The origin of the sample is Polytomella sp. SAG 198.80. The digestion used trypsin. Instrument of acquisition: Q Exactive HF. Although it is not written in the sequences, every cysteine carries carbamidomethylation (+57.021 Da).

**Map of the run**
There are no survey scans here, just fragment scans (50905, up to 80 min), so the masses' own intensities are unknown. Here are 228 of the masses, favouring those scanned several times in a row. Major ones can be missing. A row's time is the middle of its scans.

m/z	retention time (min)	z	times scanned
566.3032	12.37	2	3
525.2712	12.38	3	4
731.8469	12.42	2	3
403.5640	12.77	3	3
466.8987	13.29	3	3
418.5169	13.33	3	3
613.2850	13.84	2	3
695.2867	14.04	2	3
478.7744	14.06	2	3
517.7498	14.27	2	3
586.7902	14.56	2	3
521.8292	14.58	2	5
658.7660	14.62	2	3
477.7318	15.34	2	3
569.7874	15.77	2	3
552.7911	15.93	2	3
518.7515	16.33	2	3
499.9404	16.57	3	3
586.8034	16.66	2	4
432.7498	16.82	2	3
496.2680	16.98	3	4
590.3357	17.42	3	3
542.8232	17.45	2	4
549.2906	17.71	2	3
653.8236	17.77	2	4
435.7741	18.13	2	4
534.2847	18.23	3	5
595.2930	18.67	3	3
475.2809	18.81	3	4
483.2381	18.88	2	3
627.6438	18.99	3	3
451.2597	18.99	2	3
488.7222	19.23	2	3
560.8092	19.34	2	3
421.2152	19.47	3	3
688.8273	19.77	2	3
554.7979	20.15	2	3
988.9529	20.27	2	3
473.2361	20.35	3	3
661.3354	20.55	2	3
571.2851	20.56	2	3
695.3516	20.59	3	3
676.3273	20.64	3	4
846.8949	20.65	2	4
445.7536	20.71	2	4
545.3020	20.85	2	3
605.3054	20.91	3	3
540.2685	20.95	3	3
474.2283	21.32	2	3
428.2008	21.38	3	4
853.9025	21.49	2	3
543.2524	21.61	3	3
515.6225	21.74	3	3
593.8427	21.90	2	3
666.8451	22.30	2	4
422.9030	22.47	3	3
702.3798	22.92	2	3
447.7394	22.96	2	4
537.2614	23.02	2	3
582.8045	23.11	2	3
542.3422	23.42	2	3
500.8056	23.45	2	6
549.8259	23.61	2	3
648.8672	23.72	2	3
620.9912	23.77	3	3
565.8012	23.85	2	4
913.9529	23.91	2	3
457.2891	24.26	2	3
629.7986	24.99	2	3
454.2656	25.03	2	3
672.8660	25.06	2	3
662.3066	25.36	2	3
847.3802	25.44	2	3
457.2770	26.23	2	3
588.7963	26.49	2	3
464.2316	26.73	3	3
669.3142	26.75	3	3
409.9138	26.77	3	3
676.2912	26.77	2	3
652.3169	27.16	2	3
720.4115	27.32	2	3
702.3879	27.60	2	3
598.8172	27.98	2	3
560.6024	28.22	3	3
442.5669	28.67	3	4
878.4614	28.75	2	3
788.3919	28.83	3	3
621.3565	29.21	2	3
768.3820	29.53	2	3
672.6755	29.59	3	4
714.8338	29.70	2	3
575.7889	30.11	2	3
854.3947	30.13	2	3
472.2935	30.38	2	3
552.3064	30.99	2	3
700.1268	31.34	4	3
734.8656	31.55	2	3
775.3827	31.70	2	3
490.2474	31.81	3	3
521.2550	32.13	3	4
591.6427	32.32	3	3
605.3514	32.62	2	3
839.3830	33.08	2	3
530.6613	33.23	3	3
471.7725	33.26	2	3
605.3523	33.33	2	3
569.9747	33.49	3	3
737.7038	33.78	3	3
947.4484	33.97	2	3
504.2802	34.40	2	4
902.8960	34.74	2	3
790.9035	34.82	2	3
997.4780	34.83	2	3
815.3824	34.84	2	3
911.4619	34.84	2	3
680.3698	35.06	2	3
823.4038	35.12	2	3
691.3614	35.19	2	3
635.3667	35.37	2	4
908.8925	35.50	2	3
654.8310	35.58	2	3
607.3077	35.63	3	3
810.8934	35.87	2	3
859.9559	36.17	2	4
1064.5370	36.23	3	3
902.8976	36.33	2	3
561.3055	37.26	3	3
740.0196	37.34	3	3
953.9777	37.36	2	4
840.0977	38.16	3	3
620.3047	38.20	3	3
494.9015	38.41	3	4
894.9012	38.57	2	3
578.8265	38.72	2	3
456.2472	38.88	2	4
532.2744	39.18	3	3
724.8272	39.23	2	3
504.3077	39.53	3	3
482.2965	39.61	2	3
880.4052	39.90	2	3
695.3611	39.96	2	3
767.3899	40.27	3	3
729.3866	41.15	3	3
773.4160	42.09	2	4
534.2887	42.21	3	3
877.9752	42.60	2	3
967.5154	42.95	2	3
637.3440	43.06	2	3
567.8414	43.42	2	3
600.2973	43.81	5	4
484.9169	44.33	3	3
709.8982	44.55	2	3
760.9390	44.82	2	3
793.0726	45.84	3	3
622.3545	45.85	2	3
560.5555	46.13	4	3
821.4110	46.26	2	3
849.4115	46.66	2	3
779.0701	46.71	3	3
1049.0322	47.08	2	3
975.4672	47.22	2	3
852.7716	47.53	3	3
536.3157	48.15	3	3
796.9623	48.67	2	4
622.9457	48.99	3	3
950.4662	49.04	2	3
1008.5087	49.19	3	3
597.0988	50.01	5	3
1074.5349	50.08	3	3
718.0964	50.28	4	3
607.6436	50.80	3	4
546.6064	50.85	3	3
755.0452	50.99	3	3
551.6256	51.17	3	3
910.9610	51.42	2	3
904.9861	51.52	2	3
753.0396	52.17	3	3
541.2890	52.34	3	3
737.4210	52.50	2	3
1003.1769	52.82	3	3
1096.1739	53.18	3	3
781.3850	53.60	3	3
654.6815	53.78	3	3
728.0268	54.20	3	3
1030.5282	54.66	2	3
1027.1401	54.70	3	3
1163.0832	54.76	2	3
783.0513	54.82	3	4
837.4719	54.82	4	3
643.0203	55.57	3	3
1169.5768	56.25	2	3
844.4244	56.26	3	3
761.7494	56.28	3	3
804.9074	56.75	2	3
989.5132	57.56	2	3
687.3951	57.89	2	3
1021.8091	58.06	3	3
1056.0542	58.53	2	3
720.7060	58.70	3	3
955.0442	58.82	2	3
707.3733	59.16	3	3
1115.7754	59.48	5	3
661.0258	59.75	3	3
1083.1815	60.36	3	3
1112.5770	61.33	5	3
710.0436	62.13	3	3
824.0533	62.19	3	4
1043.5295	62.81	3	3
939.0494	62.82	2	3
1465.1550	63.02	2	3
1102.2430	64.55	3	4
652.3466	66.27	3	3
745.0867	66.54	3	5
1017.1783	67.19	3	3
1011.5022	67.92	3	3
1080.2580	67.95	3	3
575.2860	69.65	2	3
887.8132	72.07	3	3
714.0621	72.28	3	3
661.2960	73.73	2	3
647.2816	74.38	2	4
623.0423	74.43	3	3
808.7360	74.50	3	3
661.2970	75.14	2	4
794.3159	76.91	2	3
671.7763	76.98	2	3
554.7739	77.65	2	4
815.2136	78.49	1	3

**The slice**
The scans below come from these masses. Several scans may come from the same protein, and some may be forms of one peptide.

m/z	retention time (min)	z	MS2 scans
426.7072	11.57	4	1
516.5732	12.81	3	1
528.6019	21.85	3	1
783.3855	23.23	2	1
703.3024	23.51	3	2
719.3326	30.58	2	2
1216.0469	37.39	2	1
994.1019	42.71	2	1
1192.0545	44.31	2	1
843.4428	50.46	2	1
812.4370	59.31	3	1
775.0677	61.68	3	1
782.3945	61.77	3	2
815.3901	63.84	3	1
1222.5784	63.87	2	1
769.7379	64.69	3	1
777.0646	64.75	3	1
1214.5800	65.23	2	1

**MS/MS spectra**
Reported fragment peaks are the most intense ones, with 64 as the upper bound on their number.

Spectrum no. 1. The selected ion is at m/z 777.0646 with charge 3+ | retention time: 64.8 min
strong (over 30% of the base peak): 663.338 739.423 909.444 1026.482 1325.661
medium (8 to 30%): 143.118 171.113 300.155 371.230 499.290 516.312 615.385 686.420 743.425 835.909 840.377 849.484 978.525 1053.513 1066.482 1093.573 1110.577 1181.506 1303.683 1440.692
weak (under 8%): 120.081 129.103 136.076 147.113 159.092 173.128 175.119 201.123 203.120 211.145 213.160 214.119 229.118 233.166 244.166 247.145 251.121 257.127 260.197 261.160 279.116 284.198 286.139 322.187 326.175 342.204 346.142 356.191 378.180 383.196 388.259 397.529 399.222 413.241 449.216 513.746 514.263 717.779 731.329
Annotated peaks: 120.081 Imm-F; 129.103 y(1)-18; 136.076 Imm-Y; 143.118 a(2); 147.113 y(1); 171.113 b(2); 201.123 int EV-28; 211.145 int PI; 213.160 int VL; 229.118 int EV; 233.166 int LF-28; 251.121 int FM-28; 257.127 int QQ; 260.197 y(2); 261.160 int LF; 279.116 int FM; 300.155 b(3); 342.204 int LEV; 356.191 int VQQ; 371.230 y(3)-17; 388.259 y(3); 399.222 b(4); 499.290 y(4)-17; 516.312 y(4); 615.385 y(5); 686.420 y(6); 835.909 y(14)^2+; 849.484 y(7); 909.444 y(15)^2+; 978.525 y(8); 1026.482 b(9); 1093.573 y(9); 1303.683 y(11); 1440.692 y(12)
Leading candidate: GLEVLFMVDPIDEYAVQQLK plus a sodium ion in place of a proton (+21.982 Da), site not determined
Estimated confidence: 90%
Source protein: Histidine kinase/HSP90-like ATPase domain-containing protein (PPAR00522_LOCUS4329, A0A7S0YC02, Polytomella parva)

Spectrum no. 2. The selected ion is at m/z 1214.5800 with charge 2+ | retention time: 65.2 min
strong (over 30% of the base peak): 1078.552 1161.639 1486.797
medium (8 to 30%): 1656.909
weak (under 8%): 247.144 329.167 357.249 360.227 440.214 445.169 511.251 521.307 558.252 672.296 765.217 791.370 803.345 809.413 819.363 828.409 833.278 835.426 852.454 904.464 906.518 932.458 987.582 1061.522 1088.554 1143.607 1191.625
Annotated peaks: 247.144 b(2); 360.227 b(3); 445.169 int PEW(+31.99); 521.307 y(4); 558.252 int IPEW(+31.99); 672.296 int PEW(+31.99)LN; 819.363 int PEW(+31.99)LNF; 835.426 y(6)-17; 852.454 y(6); 1061.522 y(8)-17; 1078.552 y(8); 1191.625 y(9)
Leading candidate: VFIMDNCEDIIPEW(+31.99)LNFIK
Estimated confidence: 40%
Next best: another sequence or form (60%)
Source protein: Histidine kinase/HSP90-like ATPase domain-containing protein (PPAR00522_LOCUS4329, A0A7S0YC02, Polytomella parva), if the peptide is right

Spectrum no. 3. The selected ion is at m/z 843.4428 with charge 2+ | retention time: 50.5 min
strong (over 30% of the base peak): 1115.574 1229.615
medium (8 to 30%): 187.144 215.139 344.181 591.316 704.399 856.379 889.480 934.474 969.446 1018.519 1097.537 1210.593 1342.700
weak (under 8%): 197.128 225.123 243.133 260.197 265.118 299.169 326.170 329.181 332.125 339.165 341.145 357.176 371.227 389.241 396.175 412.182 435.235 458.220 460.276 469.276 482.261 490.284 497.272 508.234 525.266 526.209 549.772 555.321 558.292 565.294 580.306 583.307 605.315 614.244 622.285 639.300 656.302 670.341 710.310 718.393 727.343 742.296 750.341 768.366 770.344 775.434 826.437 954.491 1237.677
Annotated peaks: 187.144 a(2); 197.128 b(2)-18; 215.139 b(2); 225.123 int LE-18; 243.133 int LE; 260.197 y(2); 299.169 int NAI; 326.170 b(3)-18; 332.125 int MAE; 339.165 int EIN-18; 341.145 int NPE; 344.181 b(3); 357.176 int EIN; 371.227 y(3)-18; 389.241 y(3); 412.182 int PENA; 460.276 y(4); 525.266 int PENAI; 549.772 y(10)-17^2+; 558.292 y(10)^2+; 591.316 y(5); 656.302 int PENAIM; 704.399 y(6); 775.434 y(7); 889.480 y(8); 1018.519 y(9); 1115.574 y(10); 1229.615 y(11); 1342.700 y(12)
Leading candidate: TLEINPENAIMAELK
Estimated confidence: 99%
Source protein: Histidine kinase/HSP90-like ATPase domain-containing protein (PPAR00522_LOCUS4329, A0A7S0YC02, Polytomella parva)

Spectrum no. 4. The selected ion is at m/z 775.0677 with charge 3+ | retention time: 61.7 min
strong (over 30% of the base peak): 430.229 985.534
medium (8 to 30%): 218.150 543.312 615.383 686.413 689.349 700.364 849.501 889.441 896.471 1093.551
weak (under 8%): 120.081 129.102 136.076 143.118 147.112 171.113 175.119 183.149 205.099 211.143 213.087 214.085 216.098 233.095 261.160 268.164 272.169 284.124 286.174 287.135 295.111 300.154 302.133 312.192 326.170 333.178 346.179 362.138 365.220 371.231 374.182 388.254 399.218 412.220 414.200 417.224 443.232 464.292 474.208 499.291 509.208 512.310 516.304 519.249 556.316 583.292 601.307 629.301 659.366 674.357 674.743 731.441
Against scan 1, this peptide measures about 5.99 Da lighter. The peaks in common include that scan's b(3), b(4), y(1), y(3), y(4), y(5), y(6) and y(9).
Annotated peaks: 120.081 Imm-F; 129.102 y(1)-18; 136.076 Imm-Y; 143.118 a(2); 147.112 y(1); 171.113 b(2); 300.154 b(3); 371.231 y(3)-17; 388.254 y(3); 399.218 b(4); 499.291 y(4)-17; 512.310 b(5); 516.304 y(4); 615.383 y(5); 659.366 b(6); 686.413 y(6); 1093.551 y(9)
Leading candidate: GLEVLFM(+15.99)VDPIDEYAVQQLK
Estimated confidence: 99%
Source protein: Histidine kinase/HSP90-like ATPase domain-containing protein (PPAR00522_LOCUS4329, A0A7S0YC02, Polytomella parva)

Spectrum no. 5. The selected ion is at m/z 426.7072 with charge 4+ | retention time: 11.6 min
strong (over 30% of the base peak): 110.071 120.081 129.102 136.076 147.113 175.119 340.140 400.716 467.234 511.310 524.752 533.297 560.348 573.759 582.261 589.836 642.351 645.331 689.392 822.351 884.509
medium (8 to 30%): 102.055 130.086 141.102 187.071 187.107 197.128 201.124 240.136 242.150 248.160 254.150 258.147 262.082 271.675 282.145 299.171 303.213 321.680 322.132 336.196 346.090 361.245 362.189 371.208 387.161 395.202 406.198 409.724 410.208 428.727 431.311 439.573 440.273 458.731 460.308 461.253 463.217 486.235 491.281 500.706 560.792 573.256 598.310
Annotated peaks: 102.055 a(1); 175.119 y(1); 187.071 b(2); 271.675 y(4)-18^2+; 282.145 b(3)-18; 299.171 int GLQ; 303.213 y(2); 336.196 y(5)-18^2+; 346.090 int DDD; 400.716 y(6)-18^2+; 409.724 y(6)^2+; 410.208 b(4)-18; 431.311 y(3); 467.234 y(7)^2+; 524.752 y(8)^2+; 560.348 y(4); 573.256 y(9)-18^2+; 582.261 y(9)^2+; 689.392 y(5)
Leading candidate: EGLQLDDDEEEKKR
Estimated confidence: 99%
Source protein: Histidine kinase/HSP90-like ATPase domain-containing protein (PPAR00522_LOCUS4329, A0A7S0YC02, Polytomella parva)

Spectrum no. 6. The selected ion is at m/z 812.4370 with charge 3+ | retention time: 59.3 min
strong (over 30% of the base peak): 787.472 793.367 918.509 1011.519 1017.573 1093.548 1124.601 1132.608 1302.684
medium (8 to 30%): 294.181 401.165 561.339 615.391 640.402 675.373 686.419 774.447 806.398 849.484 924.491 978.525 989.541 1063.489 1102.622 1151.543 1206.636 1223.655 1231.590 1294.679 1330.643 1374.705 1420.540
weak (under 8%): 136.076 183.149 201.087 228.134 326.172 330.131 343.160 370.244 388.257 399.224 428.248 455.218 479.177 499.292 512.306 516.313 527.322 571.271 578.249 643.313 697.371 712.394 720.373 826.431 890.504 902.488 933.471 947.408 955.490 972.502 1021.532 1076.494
Relative to scan 1, the neutral mass is about 106.12 Da heavier. Shared peaks include scan 1's y(3), y(4), y(5), y(6), y(7) and y(8). Shifted by that mass: that scan's b(9) to 1132.608 (b(10) here).
Annotated peaks: 136.076 Imm-Y; 228.134 int VQ; 326.172 int DPI; 370.244 y(3)-18; 388.257 y(3); 399.224 int GLEV; 428.248 b(4); 479.177 int DEYA; 499.292 y(4)-17; 516.313 y(4); 527.322 b(5); 615.391 y(5); 640.402 b(6); 686.419 y(6); 720.373 b(13)-18^2+; 787.472 b(7); 849.484 y(7); 918.509 b(8); 978.525 y(8); 1017.573 b(9); 1093.548 y(9); 1132.608 b(10); 1206.636 y(10)
Leading candidate: KGLEVLFMVDPIDEYAVQQLK
Estimated confidence: 99%
Source protein: Histidine kinase/HSP90-like ATPase domain-containing protein (PPAR00522_LOCUS4329, A0A7S0YC02, Polytomella parva)

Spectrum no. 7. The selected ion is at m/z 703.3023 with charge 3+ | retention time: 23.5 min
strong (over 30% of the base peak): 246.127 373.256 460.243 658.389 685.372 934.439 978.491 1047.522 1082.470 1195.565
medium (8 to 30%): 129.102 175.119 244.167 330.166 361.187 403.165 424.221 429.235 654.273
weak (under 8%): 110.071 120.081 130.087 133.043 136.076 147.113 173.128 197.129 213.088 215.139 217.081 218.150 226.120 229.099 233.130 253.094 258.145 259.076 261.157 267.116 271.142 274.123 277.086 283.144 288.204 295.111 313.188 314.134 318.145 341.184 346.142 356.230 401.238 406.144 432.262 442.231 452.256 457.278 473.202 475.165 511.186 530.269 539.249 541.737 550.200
Annotated peaks: 120.081 Imm-F; 129.102 y(1)-18; 130.087 y(1)-17; 133.043 a(1); 136.076 Imm-Y; 147.113 y(1); 246.127 a(2); 261.157 y(2); 274.123 b(2); 330.166 int SEI; 403.165 b(3); 424.221 y(3); 473.202 int DNKD; 511.186 int EM(+15.99)FS; 539.249 y(4); 541.737 y(9)^2+; 550.200 b(4); 654.273 y(5); 1082.470 y(9); 1195.565 y(10)
Leading candidate: CLEM(+15.99)FSEIADNKDDYNK
Estimated confidence: 99%
Source protein: Histidine kinase/HSP90-like ATPase domain-containing protein (PPAR00522_LOCUS4329, A0A7S0YC02, Polytomella parva)

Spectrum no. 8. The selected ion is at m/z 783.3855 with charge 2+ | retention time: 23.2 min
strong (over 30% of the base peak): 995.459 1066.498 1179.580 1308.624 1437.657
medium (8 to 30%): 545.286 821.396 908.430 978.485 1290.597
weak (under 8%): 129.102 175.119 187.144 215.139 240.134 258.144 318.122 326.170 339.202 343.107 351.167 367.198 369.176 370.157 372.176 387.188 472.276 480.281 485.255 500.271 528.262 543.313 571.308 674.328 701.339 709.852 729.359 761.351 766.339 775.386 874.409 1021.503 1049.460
Annotated peaks: 175.119 y(1); 240.134 b(2)-18; 258.144 b(2); 318.122 y(2)-17; 369.176 b(3)-18; 370.157 b(3)-17; 372.176 int EEL; 387.188 b(3); 472.276 a(4); 500.271 b(4); 528.262 y(4)-17; 543.313 a(5); 545.286 y(4); 571.308 b(5); 674.328 y(5); 821.396 y(6); 908.430 y(7); 995.459 y(8); 1066.498 y(9); 1179.580 y(10); 1308.624 y(11); 1437.657 y(12)
Leading candidate: KEELASSFEPLCR
Estimated confidence: 99%
Source protein: Histidine kinase/HSP90-like ATPase domain-containing protein (PPAR00522_LOCUS4329, A0A7S0YC02, Polytomella parva)

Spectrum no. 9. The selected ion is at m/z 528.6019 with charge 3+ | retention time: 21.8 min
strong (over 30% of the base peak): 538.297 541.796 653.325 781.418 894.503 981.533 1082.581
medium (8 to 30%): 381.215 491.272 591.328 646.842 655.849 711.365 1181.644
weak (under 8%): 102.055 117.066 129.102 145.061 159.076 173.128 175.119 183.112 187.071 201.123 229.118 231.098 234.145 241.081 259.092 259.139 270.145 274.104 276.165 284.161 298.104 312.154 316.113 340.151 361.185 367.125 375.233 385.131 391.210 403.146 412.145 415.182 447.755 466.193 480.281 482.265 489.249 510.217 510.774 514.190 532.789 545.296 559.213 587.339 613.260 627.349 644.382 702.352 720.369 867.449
Annotated peaks: 102.055 Imm-E; 117.066 a(2); 145.061 b(2); 159.076 int GE-28; 173.128 int VT-28; 175.119 y(1); 183.112 int VT-18; 187.071 int GE; 201.123 int VT; 229.118 int EV; 231.098 int EE-28; 241.081 int EE-18; 259.092 int EE; 259.139 y(2)-17; 274.104 b(3); 276.165 y(2); 298.104 int GEE-18; 316.113 int GEE; 375.233 y(3); 385.131 b(4)-18; 391.210 y(6)^2+; 403.146 b(4); 415.182 int GEEV; 447.755 y(7)^2+; 482.265 y(8)-18^2+; 491.272 y(8)^2+; 532.789 y(9)-18^2+; 538.297 y(4); 541.796 y(9)^2+; 591.328 y(10)^2+; 646.842 y(11)-18^2+; 653.325 y(5); 655.849 y(11)^2+; 711.365 y(12)-18^2+; 720.369 y(12)^2+; 781.418 y(6); 894.503 y(7); 981.533 y(8); 1082.581 y(9); 1181.644 y(10)
Leading candidate: SGEEVTSLKDYVTR
Estimated confidence: 99%
Source protein: Histidine kinase/HSP90-like ATPase domain-containing protein (PPAR00522_LOCUS4329, A0A7S0YC02, Polytomella parva)

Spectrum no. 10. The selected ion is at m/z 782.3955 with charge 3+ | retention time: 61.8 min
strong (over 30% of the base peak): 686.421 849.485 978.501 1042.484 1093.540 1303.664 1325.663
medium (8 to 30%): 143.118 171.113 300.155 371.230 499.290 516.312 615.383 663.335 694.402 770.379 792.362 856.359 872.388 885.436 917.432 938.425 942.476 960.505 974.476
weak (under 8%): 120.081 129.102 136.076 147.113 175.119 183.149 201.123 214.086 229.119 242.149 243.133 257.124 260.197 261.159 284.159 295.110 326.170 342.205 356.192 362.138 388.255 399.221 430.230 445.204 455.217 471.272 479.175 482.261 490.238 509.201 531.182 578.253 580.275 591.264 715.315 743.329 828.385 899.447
Compared with scan 1, the neutral mass is about 15.99 Da heavier. Recurring here: that scan's y(1), y(2), y(3), y(4), y(5), y(6), y(7) and y(11). Moved by the same mass, divided by the ion's charge: that scan's b(9) to 1042.484, y(15)^2+ to 917.432.
Annotated peaks: 120.081 Imm-F; 129.102 y(1)-18; 136.076 Imm-Y; 143.118 a(2); 147.113 y(1); 171.113 b(2); 201.123 int EV-28; 229.119 int EV; 242.149 int QL; 243.133 int LE; 257.124 int QQ; 260.197 y(2); 261.159 int LF; 295.110 int FM(+15.99); 300.155 b(3); 326.170 int PID; 356.192 int VQQ; 371.230 y(3)-17; 388.255 y(3); 399.221 b(4); 479.175 int DEYA; 499.290 y(4)-17; 516.312 y(4); 615.383 y(5); 686.421 y(6); 770.379 y(13)^2+; 849.485 y(7); 885.436 y(15)-64^2+; 917.432 y(15)^2+; 960.505 y(8)-18; 1042.484 b(9); 1093.540 y(9); 1303.664 y(11)
Leading candidate: GLEVLFM(+15.99)VDPIDEYAVQQLK + a sodium ion in place of a proton (+21.982 Da) (site open)
Estimated confidence: 90%
Source protein: Histidine kinase/HSP90-like ATPase domain-containing protein (PPAR00522_LOCUS4329, A0A7S0YC02, Polytomella parva)

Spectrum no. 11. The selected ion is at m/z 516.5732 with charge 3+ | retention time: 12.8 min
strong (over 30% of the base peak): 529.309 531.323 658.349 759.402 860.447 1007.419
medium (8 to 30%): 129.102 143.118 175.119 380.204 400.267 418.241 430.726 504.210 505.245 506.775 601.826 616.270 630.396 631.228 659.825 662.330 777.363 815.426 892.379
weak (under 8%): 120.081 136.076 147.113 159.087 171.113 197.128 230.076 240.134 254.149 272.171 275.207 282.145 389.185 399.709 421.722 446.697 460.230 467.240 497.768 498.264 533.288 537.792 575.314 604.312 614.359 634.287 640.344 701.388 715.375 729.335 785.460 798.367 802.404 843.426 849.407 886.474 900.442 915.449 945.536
Against scan 5, this peptide measures about 156.10 Da lighter. Shifted by that mass, divided by the ion's charge: scan 5's y(2) to 147.113 (y(1) here), y(3) to 275.207 (y(2) here), y(5) to 533.288 (y(4) here), y(7)^2+ to 389.185 (y(6)^2+ here), y(8)^2+ to 446.697 (y(7)^2+ here).
Annotated peaks: 129.102 y(1)-18; 147.113 y(1); 275.207 y(2); 282.145 b(3)-18; 389.185 y(6)^2+; 446.697 y(7)^2+; 504.210 y(8)^2+; 533.288 y(4); 616.270 y(10)-17^2+; 662.330 y(5); 777.363 y(6); 892.379 y(7); 1007.419 y(8)
Leading candidate: EGLQLDDDEEEKK
Estimated confidence: 99%
Source protein: Histidine kinase/HSP90-like ATPase domain-containing protein (PPAR00522_LOCUS4329, A0A7S0YC02, Polytomella parva)

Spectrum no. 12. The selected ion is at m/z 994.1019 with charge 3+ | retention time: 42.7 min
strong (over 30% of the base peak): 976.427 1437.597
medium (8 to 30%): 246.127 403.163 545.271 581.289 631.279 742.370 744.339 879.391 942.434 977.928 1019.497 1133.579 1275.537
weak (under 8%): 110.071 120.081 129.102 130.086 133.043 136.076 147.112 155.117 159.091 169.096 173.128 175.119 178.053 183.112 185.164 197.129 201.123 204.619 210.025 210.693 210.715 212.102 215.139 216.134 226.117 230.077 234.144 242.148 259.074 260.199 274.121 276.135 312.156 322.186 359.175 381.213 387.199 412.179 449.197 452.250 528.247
Compared with scan 7, this peptide measures about 872.40 Da heavier. Recurring here: that scan's b(2), b(3) and y(1). Moved by the same mass, divided by the ion's charge: scan 7's y(9)^2+ to 977.928 (y(16)^2+ here).
Annotated peaks: 120.081 Imm-F; 129.102 y(1)-18; 130.086 y(1)-17; 133.043 a(1); 136.076 Imm-Y; 147.112 y(1); 216.134 y(2)-18; 234.144 y(2); 246.127 a(2); 274.121 b(2); 381.213 y(3); 403.163 b(3); 452.250 y(4); 581.289 y(5); 942.434 y(15)^2+; 977.928 y(16)^2+; 1437.597 b(12)-17
Leading candidate: CLEM(+15.99)FSEIADNKDDYNKFYEAFSK
Estimated confidence: 90%
Source protein: Histidine kinase/HSP90-like ATPase domain-containing protein (PPAR00522_LOCUS4329, A0A7S0YC02, Polytomella parva)

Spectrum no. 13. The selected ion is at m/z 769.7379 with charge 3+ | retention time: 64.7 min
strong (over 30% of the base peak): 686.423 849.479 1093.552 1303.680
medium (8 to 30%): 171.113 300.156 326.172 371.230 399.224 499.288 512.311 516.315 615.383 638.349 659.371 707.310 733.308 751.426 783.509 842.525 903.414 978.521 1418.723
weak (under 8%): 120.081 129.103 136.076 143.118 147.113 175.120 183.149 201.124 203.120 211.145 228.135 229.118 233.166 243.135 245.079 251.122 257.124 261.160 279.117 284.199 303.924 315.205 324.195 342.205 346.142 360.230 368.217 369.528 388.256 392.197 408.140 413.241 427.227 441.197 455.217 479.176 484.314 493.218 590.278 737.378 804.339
Relative to scan 4, this peptide measures about 15.99 Da lighter. The peaks in common include that scan's b(5), b(6), y(1), y(3), y(4), y(5), y(6) and y(9).
Annotated peaks: 120.081 Imm-F; 129.103 y(1)-18; 136.076 Imm-Y; 143.118 a(2); 147.113 y(1); 171.113 b(2); 183.149 int PI-28; 201.124 int EV-28; 211.145 int PI; 228.135 int VQ; 229.118 int EV; 233.166 int LF-28; 243.135 int LE; 245.079 int DE; 251.122 int FM-28; 257.124 int QQ; 261.160 int LF; 279.117 int FM; 300.156 b(3); 324.195 int LEV-18; 326.172 int DPI; 342.205 int LEV; 346.142 int MVD; 360.230 int VLF; 371.230 y(3)-17; 388.256 y(3); 399.224 b(4); 408.140 int DEY; 427.227 int AVQQ; 441.197 int DPID; 455.217 int PIDE; 479.176 int DEYA; 484.314 a(5); 499.288 y(4)-17; 512.311 b(5); 516.315 y(4); 615.383 y(5); 659.371 b(6); 686.423 y(6); 849.479 y(7); 978.521 y(8); 1093.552 y(9); 1303.680 y(11); 1418.723 y(12)
Leading candidate: GLEVLFMVDPIDEYAVQQLK
Estimated confidence: 99%
Source protein: Histidine kinase/HSP90-like ATPase domain-containing protein (PPAR00522_LOCUS4329, A0A7S0YC02, Polytomella parva)

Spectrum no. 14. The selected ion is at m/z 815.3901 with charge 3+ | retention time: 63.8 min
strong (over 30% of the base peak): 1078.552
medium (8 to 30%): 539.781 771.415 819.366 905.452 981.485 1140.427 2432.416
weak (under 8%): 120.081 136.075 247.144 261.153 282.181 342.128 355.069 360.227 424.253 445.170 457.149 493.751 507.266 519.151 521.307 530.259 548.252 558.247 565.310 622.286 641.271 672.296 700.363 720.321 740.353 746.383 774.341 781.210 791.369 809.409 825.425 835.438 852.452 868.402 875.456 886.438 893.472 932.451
Annotated peaks: 120.081 Imm-F; 247.144 b(2); 261.153 y(4)^2+; 360.227 b(3); 445.170 int PEW(+31.99); 507.266 b(4); 519.151 int DNCE; 521.307 y(4); 539.781 y(8)^2+; 622.286 b(5); 672.296 int PEW(+31.99)LN; 819.366 int PEW(+31.99)LNF; 835.438 y(6)-17; 852.452 y(6); 981.485 y(7); 1078.552 y(8); 1140.427 b(9)
Leading candidate: VFIM(+15.99)DNCEDIIPEW(+31.99)LNFIK
Estimated confidence: 85%
Next best: another sequence or form (15%)
Source protein: Histidine kinase/HSP90-like ATPase domain-containing protein (PPAR00522_LOCUS4329, A0A7S0YC02, Polytomella parva)

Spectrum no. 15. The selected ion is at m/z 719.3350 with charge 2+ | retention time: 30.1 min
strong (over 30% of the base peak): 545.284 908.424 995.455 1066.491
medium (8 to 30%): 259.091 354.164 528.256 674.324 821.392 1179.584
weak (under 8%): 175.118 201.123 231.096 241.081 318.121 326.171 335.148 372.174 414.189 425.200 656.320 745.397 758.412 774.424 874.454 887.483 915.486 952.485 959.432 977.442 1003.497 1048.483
Compared with scan 8, the neutral mass is about 128.10 Da lighter. Recurring here: scan 8's y(1), y(4), y(5), y(6), y(7), y(8), y(9) and y(10). Moved by the same mass: that scan's b(3) to 259.091 (b(2) here), b(4) to 372.174 (b(3) here).
Annotated peaks: 175.118 y(1); 231.096 a(2); 241.081 b(2)-18; 259.091 b(2); 318.121 y(2)-17; 335.148 y(2); 354.164 b(3)-18; 372.174 b(3); 425.200 b(4)-18; 528.256 y(4)-17; 545.284 y(4); 656.320 y(5)-18; 674.324 y(5); 821.392 y(6); 908.424 y(7); 977.442 y(8)-18; 995.455 y(8); 1048.483 y(9)-18; 1066.491 y(9); 1179.584 y(10)
Leading candidate: EELASSFEPLCR
Estimated confidence: 99%
Source protein: Histidine kinase/HSP90-like ATPase domain-containing protein (PPAR00522_LOCUS4329, A0A7S0YC02, Polytomella parva)

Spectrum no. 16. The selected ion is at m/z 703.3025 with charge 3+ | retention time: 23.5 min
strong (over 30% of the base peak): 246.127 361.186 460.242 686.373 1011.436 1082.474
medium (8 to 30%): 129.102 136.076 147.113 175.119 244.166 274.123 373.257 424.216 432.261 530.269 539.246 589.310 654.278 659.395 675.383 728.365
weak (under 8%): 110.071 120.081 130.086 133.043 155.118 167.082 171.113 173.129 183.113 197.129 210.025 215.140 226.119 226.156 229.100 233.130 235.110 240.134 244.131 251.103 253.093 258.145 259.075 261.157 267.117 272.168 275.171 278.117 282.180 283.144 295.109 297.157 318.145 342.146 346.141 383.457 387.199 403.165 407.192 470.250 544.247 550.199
The same precursor as scan 7 and at about the same time. Shared peaks include scan 7's b(3), b(4), y(1), y(2), y(3), y(4), y(5) and y(9).
Annotated peaks: 120.081 Imm-F; 129.102 y(1)-18; 130.086 y(1)-17; 133.043 a(1); 136.076 Imm-Y; 147.113 y(1); 244.131 y(2)-17; 246.127 a(2); 261.157 y(2); 267.117 int M(+15.99)F-28; 274.123 b(2); 295.109 int M(+15.99)F; 403.165 b(3); 407.192 y(3)-17; 424.216 y(3); 539.246 y(4); 550.199 b(4); 654.278 y(5); 1011.436 y(8); 1082.474 y(9)
Leading candidate: CLEM(+15.99)FSEIADNKDDYNK
Estimated confidence: 99%
Source protein: Histidine kinase/HSP90-like ATPase domain-containing protein (PPAR00522_LOCUS4329, A0A7S0YC02, Polytomella parva)

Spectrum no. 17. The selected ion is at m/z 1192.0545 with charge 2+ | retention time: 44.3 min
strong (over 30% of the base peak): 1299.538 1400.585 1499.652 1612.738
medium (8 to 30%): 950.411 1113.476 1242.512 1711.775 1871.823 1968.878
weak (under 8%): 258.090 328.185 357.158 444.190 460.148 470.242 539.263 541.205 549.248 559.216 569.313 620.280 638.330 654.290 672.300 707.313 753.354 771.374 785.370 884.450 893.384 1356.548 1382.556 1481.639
Annotated peaks: 258.090 int PC; 328.185 b(3); 357.158 int PCV; 444.190 int SPCV; 460.148 int DSPC; 470.242 int PCVL; 549.248 y(4); 569.313 int PCVLV; 620.280 y(5); 654.290 b(6)-18; 672.300 b(6); 707.313 y(6); 753.354 b(7)-18; 771.374 b(7); 884.450 b(8); 893.384 y(7); 950.411 y(8); 1113.476 y(9); 1242.512 y(10); 1299.538 y(11); 1400.585 y(12); 1481.639 y(13)-18; 1499.652 y(13); 1612.738 y(14); 1871.823 y(16); 1968.878 y(17)
Leading candidate: IVDSPCVLVTGEYGWSANMER
Estimated confidence: 99%
Source protein: Histidine kinase/HSP90-like ATPase domain-containing protein (PPAR00522_LOCUS4329, A0A7S0YC02, Polytomella parva)

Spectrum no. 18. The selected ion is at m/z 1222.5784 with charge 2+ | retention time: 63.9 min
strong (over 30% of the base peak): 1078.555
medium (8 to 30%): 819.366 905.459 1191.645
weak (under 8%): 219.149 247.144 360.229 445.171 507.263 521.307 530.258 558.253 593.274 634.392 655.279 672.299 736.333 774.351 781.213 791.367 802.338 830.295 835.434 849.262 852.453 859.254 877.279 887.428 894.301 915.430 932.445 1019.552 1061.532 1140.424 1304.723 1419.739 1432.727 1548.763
Same neutral mass as scan 14, in a different charge state and at about the same time. The peaks in common include that scan's b(2), b(3), b(4), b(9), y(4), y(6) and y(8).
Annotated peaks: 219.149 a(2); 247.144 b(2); 360.229 b(3); 445.171 int PEW(+31.99); 507.263 b(4); 521.307 y(4); 558.253 int IPEW(+31.99); 593.274 int W(+31.99)LNF; 634.392 y(5); 672.299 int PEW(+31.99)LN; 736.333 b(6); 819.366 int PEW(+31.99)LNF; 835.434 y(6)-17; 852.453 y(6); 1061.532 y(8)-17; 1078.555 y(8); 1140.424 b(9); 1191.645 y(9); 1304.723 y(10); 1419.739 y(11)
Leading candidate: VFIM(+15.99)DNCEDIIPEW(+31.99)LNFIK
Estimated confidence: 90%
Source protein: Histidine kinase/HSP90-like ATPase domain-containing protein (PPAR00522_LOCUS4329, A0A7S0YC02, Polytomella parva)

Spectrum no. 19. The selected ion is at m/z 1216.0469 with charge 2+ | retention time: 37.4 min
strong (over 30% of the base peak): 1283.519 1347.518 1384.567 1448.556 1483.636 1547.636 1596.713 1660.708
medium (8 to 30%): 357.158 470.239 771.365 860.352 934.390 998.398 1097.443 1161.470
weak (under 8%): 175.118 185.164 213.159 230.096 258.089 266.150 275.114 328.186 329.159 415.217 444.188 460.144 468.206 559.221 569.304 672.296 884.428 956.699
Compared with scan 17, the neutral mass is about 47.98 Da heavier. Shared peaks include that scan's b(3), b(6) and b(7). Moved by the same mass: scan 17's y(8) to 998.398, y(9) to 1161.470, y(11) to 1347.518, y(12) to 1448.556, y(13) to 1547.636.
Annotated peaks: 175.118 y(1); 185.164 a(2); 213.159 b(2); 230.096 int PC-28; 258.089 int PC; 328.186 b(3); 357.158 int PCV; 415.217 b(4); 444.188 int SPCV; 460.144 int DSPC; 470.239 int PCVL; 672.296 b(6); 771.365 b(7); 998.398 y(8); 1161.470 y(9); 1283.519 y(11)-64; 1347.518 y(11); 1384.567 y(12)-64; 1448.556 y(12); 1483.636 y(13)-64; 1547.636 y(13); 1596.713 y(14)-64; 1660.708 y(14)
Leading candidate: IVDSPCVLVTGEYGW(+31.99)SANM(+15.99)ER
Estimated confidence: 80%
Next best: another sequence or form (20%)
Source protein: Histidine kinase/HSP90-like ATPase domain-containing protein (PPAR00522_LOCUS4329, A0A7S0YC02, Polytomella parva), if the peptide is right

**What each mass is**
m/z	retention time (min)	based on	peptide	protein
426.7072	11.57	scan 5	EGLQLDDDEEEKKR	Histidine kinase/HSP90-like ATPase domain-containing protein (A0A7S0YC02)
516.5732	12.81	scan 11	EGLQLDDDEEEKK	Histidine kinase/HSP90-like ATPase domain-containing protein (A0A7S0YC02)
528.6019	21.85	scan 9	SGEEVTSLKDYVTR	Histidine kinase/HSP90-like ATPase domain-containing protein (A0A7S0YC02)
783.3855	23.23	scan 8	KEELASSFEPLCR	Histidine kinase/HSP90-like ATPase domain-containing protein (A0A7S0YC02)
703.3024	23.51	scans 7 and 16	CLEM(+15.99)FSEIADNKDDYNK	Histidine kinase/HSP90-like ATPase domain-containing protein (A0A7S0YC02)
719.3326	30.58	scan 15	EELASSFEPLCR	Histidine kinase/HSP90-like ATPase domain-containing protein (A0A7S0YC02)
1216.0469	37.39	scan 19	IVDSPCVLVTGEYGW(+31.99)SANM(+15.99)ER (uncertain)	Histidine kinase/HSP90-like ATPase domain-containing protein (A0A7S0YC02), if the peptide is right
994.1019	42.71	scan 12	CLEM(+15.99)FSEIADNKDDYNKFYEAFSK	Histidine kinase/HSP90-like ATPase domain-containing protein (A0A7S0YC02)
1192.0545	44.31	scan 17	IVDSPCVLVTGEYGWSANMER	Histidine kinase/HSP90-like ATPase domain-containing protein (A0A7S0YC02)
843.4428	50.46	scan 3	TLEINPENAIMAELK	Histidine kinase/HSP90-like ATPase domain-containing protein (A0A7S0YC02)
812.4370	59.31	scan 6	KGLEVLFMVDPIDEYAVQQLK	Histidine kinase/HSP90-like ATPase domain-containing protein (A0A7S0YC02)
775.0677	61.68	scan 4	GLEVLFM(+15.99)VDPIDEYAVQQLK	Histidine kinase/HSP90-like ATPase domain-containing protein (A0A7S0YC02)
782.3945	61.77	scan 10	GLEVLFM(+15.99)VDPIDEYAVQQLK + a sodium ion in place of a proton (+21.982 Da) (site open)	Histidine kinase/HSP90-like ATPase domain-containing protein (A0A7S0YC02)
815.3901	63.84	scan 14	VFIM(+15.99)DNCEDIIPEW(+31.99)LNFIK	Histidine kinase/HSP90-like ATPase domain-containing protein (A0A7S0YC02)
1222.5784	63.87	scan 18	VFIM(+15.99)DNCEDIIPEW(+31.99)LNFIK	Histidine kinase/HSP90-like ATPase domain-containing protein (A0A7S0YC02)
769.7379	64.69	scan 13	GLEVLFMVDPIDEYAVQQLK	Histidine kinase/HSP90-like ATPase domain-containing protein (A0A7S0YC02)
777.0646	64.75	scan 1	GLEVLFMVDPIDEYAVQQLK + a sodium ion in place of a proton (+21.982 Da) (site open)	Histidine kinase/HSP90-like ATPase domain-containing protein (A0A7S0YC02)
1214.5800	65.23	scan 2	VFIMDNCEDIIPEW(+31.99)LNFIK (only a guess)	Histidine kinase/HSP90-like ATPase domain-containing protein (A0A7S0YC02), if the peptide is right

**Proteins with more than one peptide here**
- Scans 1, 3, 4, 5, 6, 7, 8, 9, 10, 11, 12, 13, 14, 15, 16, 17 and 18: 12 peptides of Histidine kinase/HSP90-like ATPase domain-containing protein (PPAR00522_LOCUS4329, A0A7S0YC02, Polytomella parva). These scans cover residues 337-355, 389-412, 439-452, 483-503, 516-542, 561-581 and 602-616 of its 699 residues. Scans 2 and 19 may belong here too.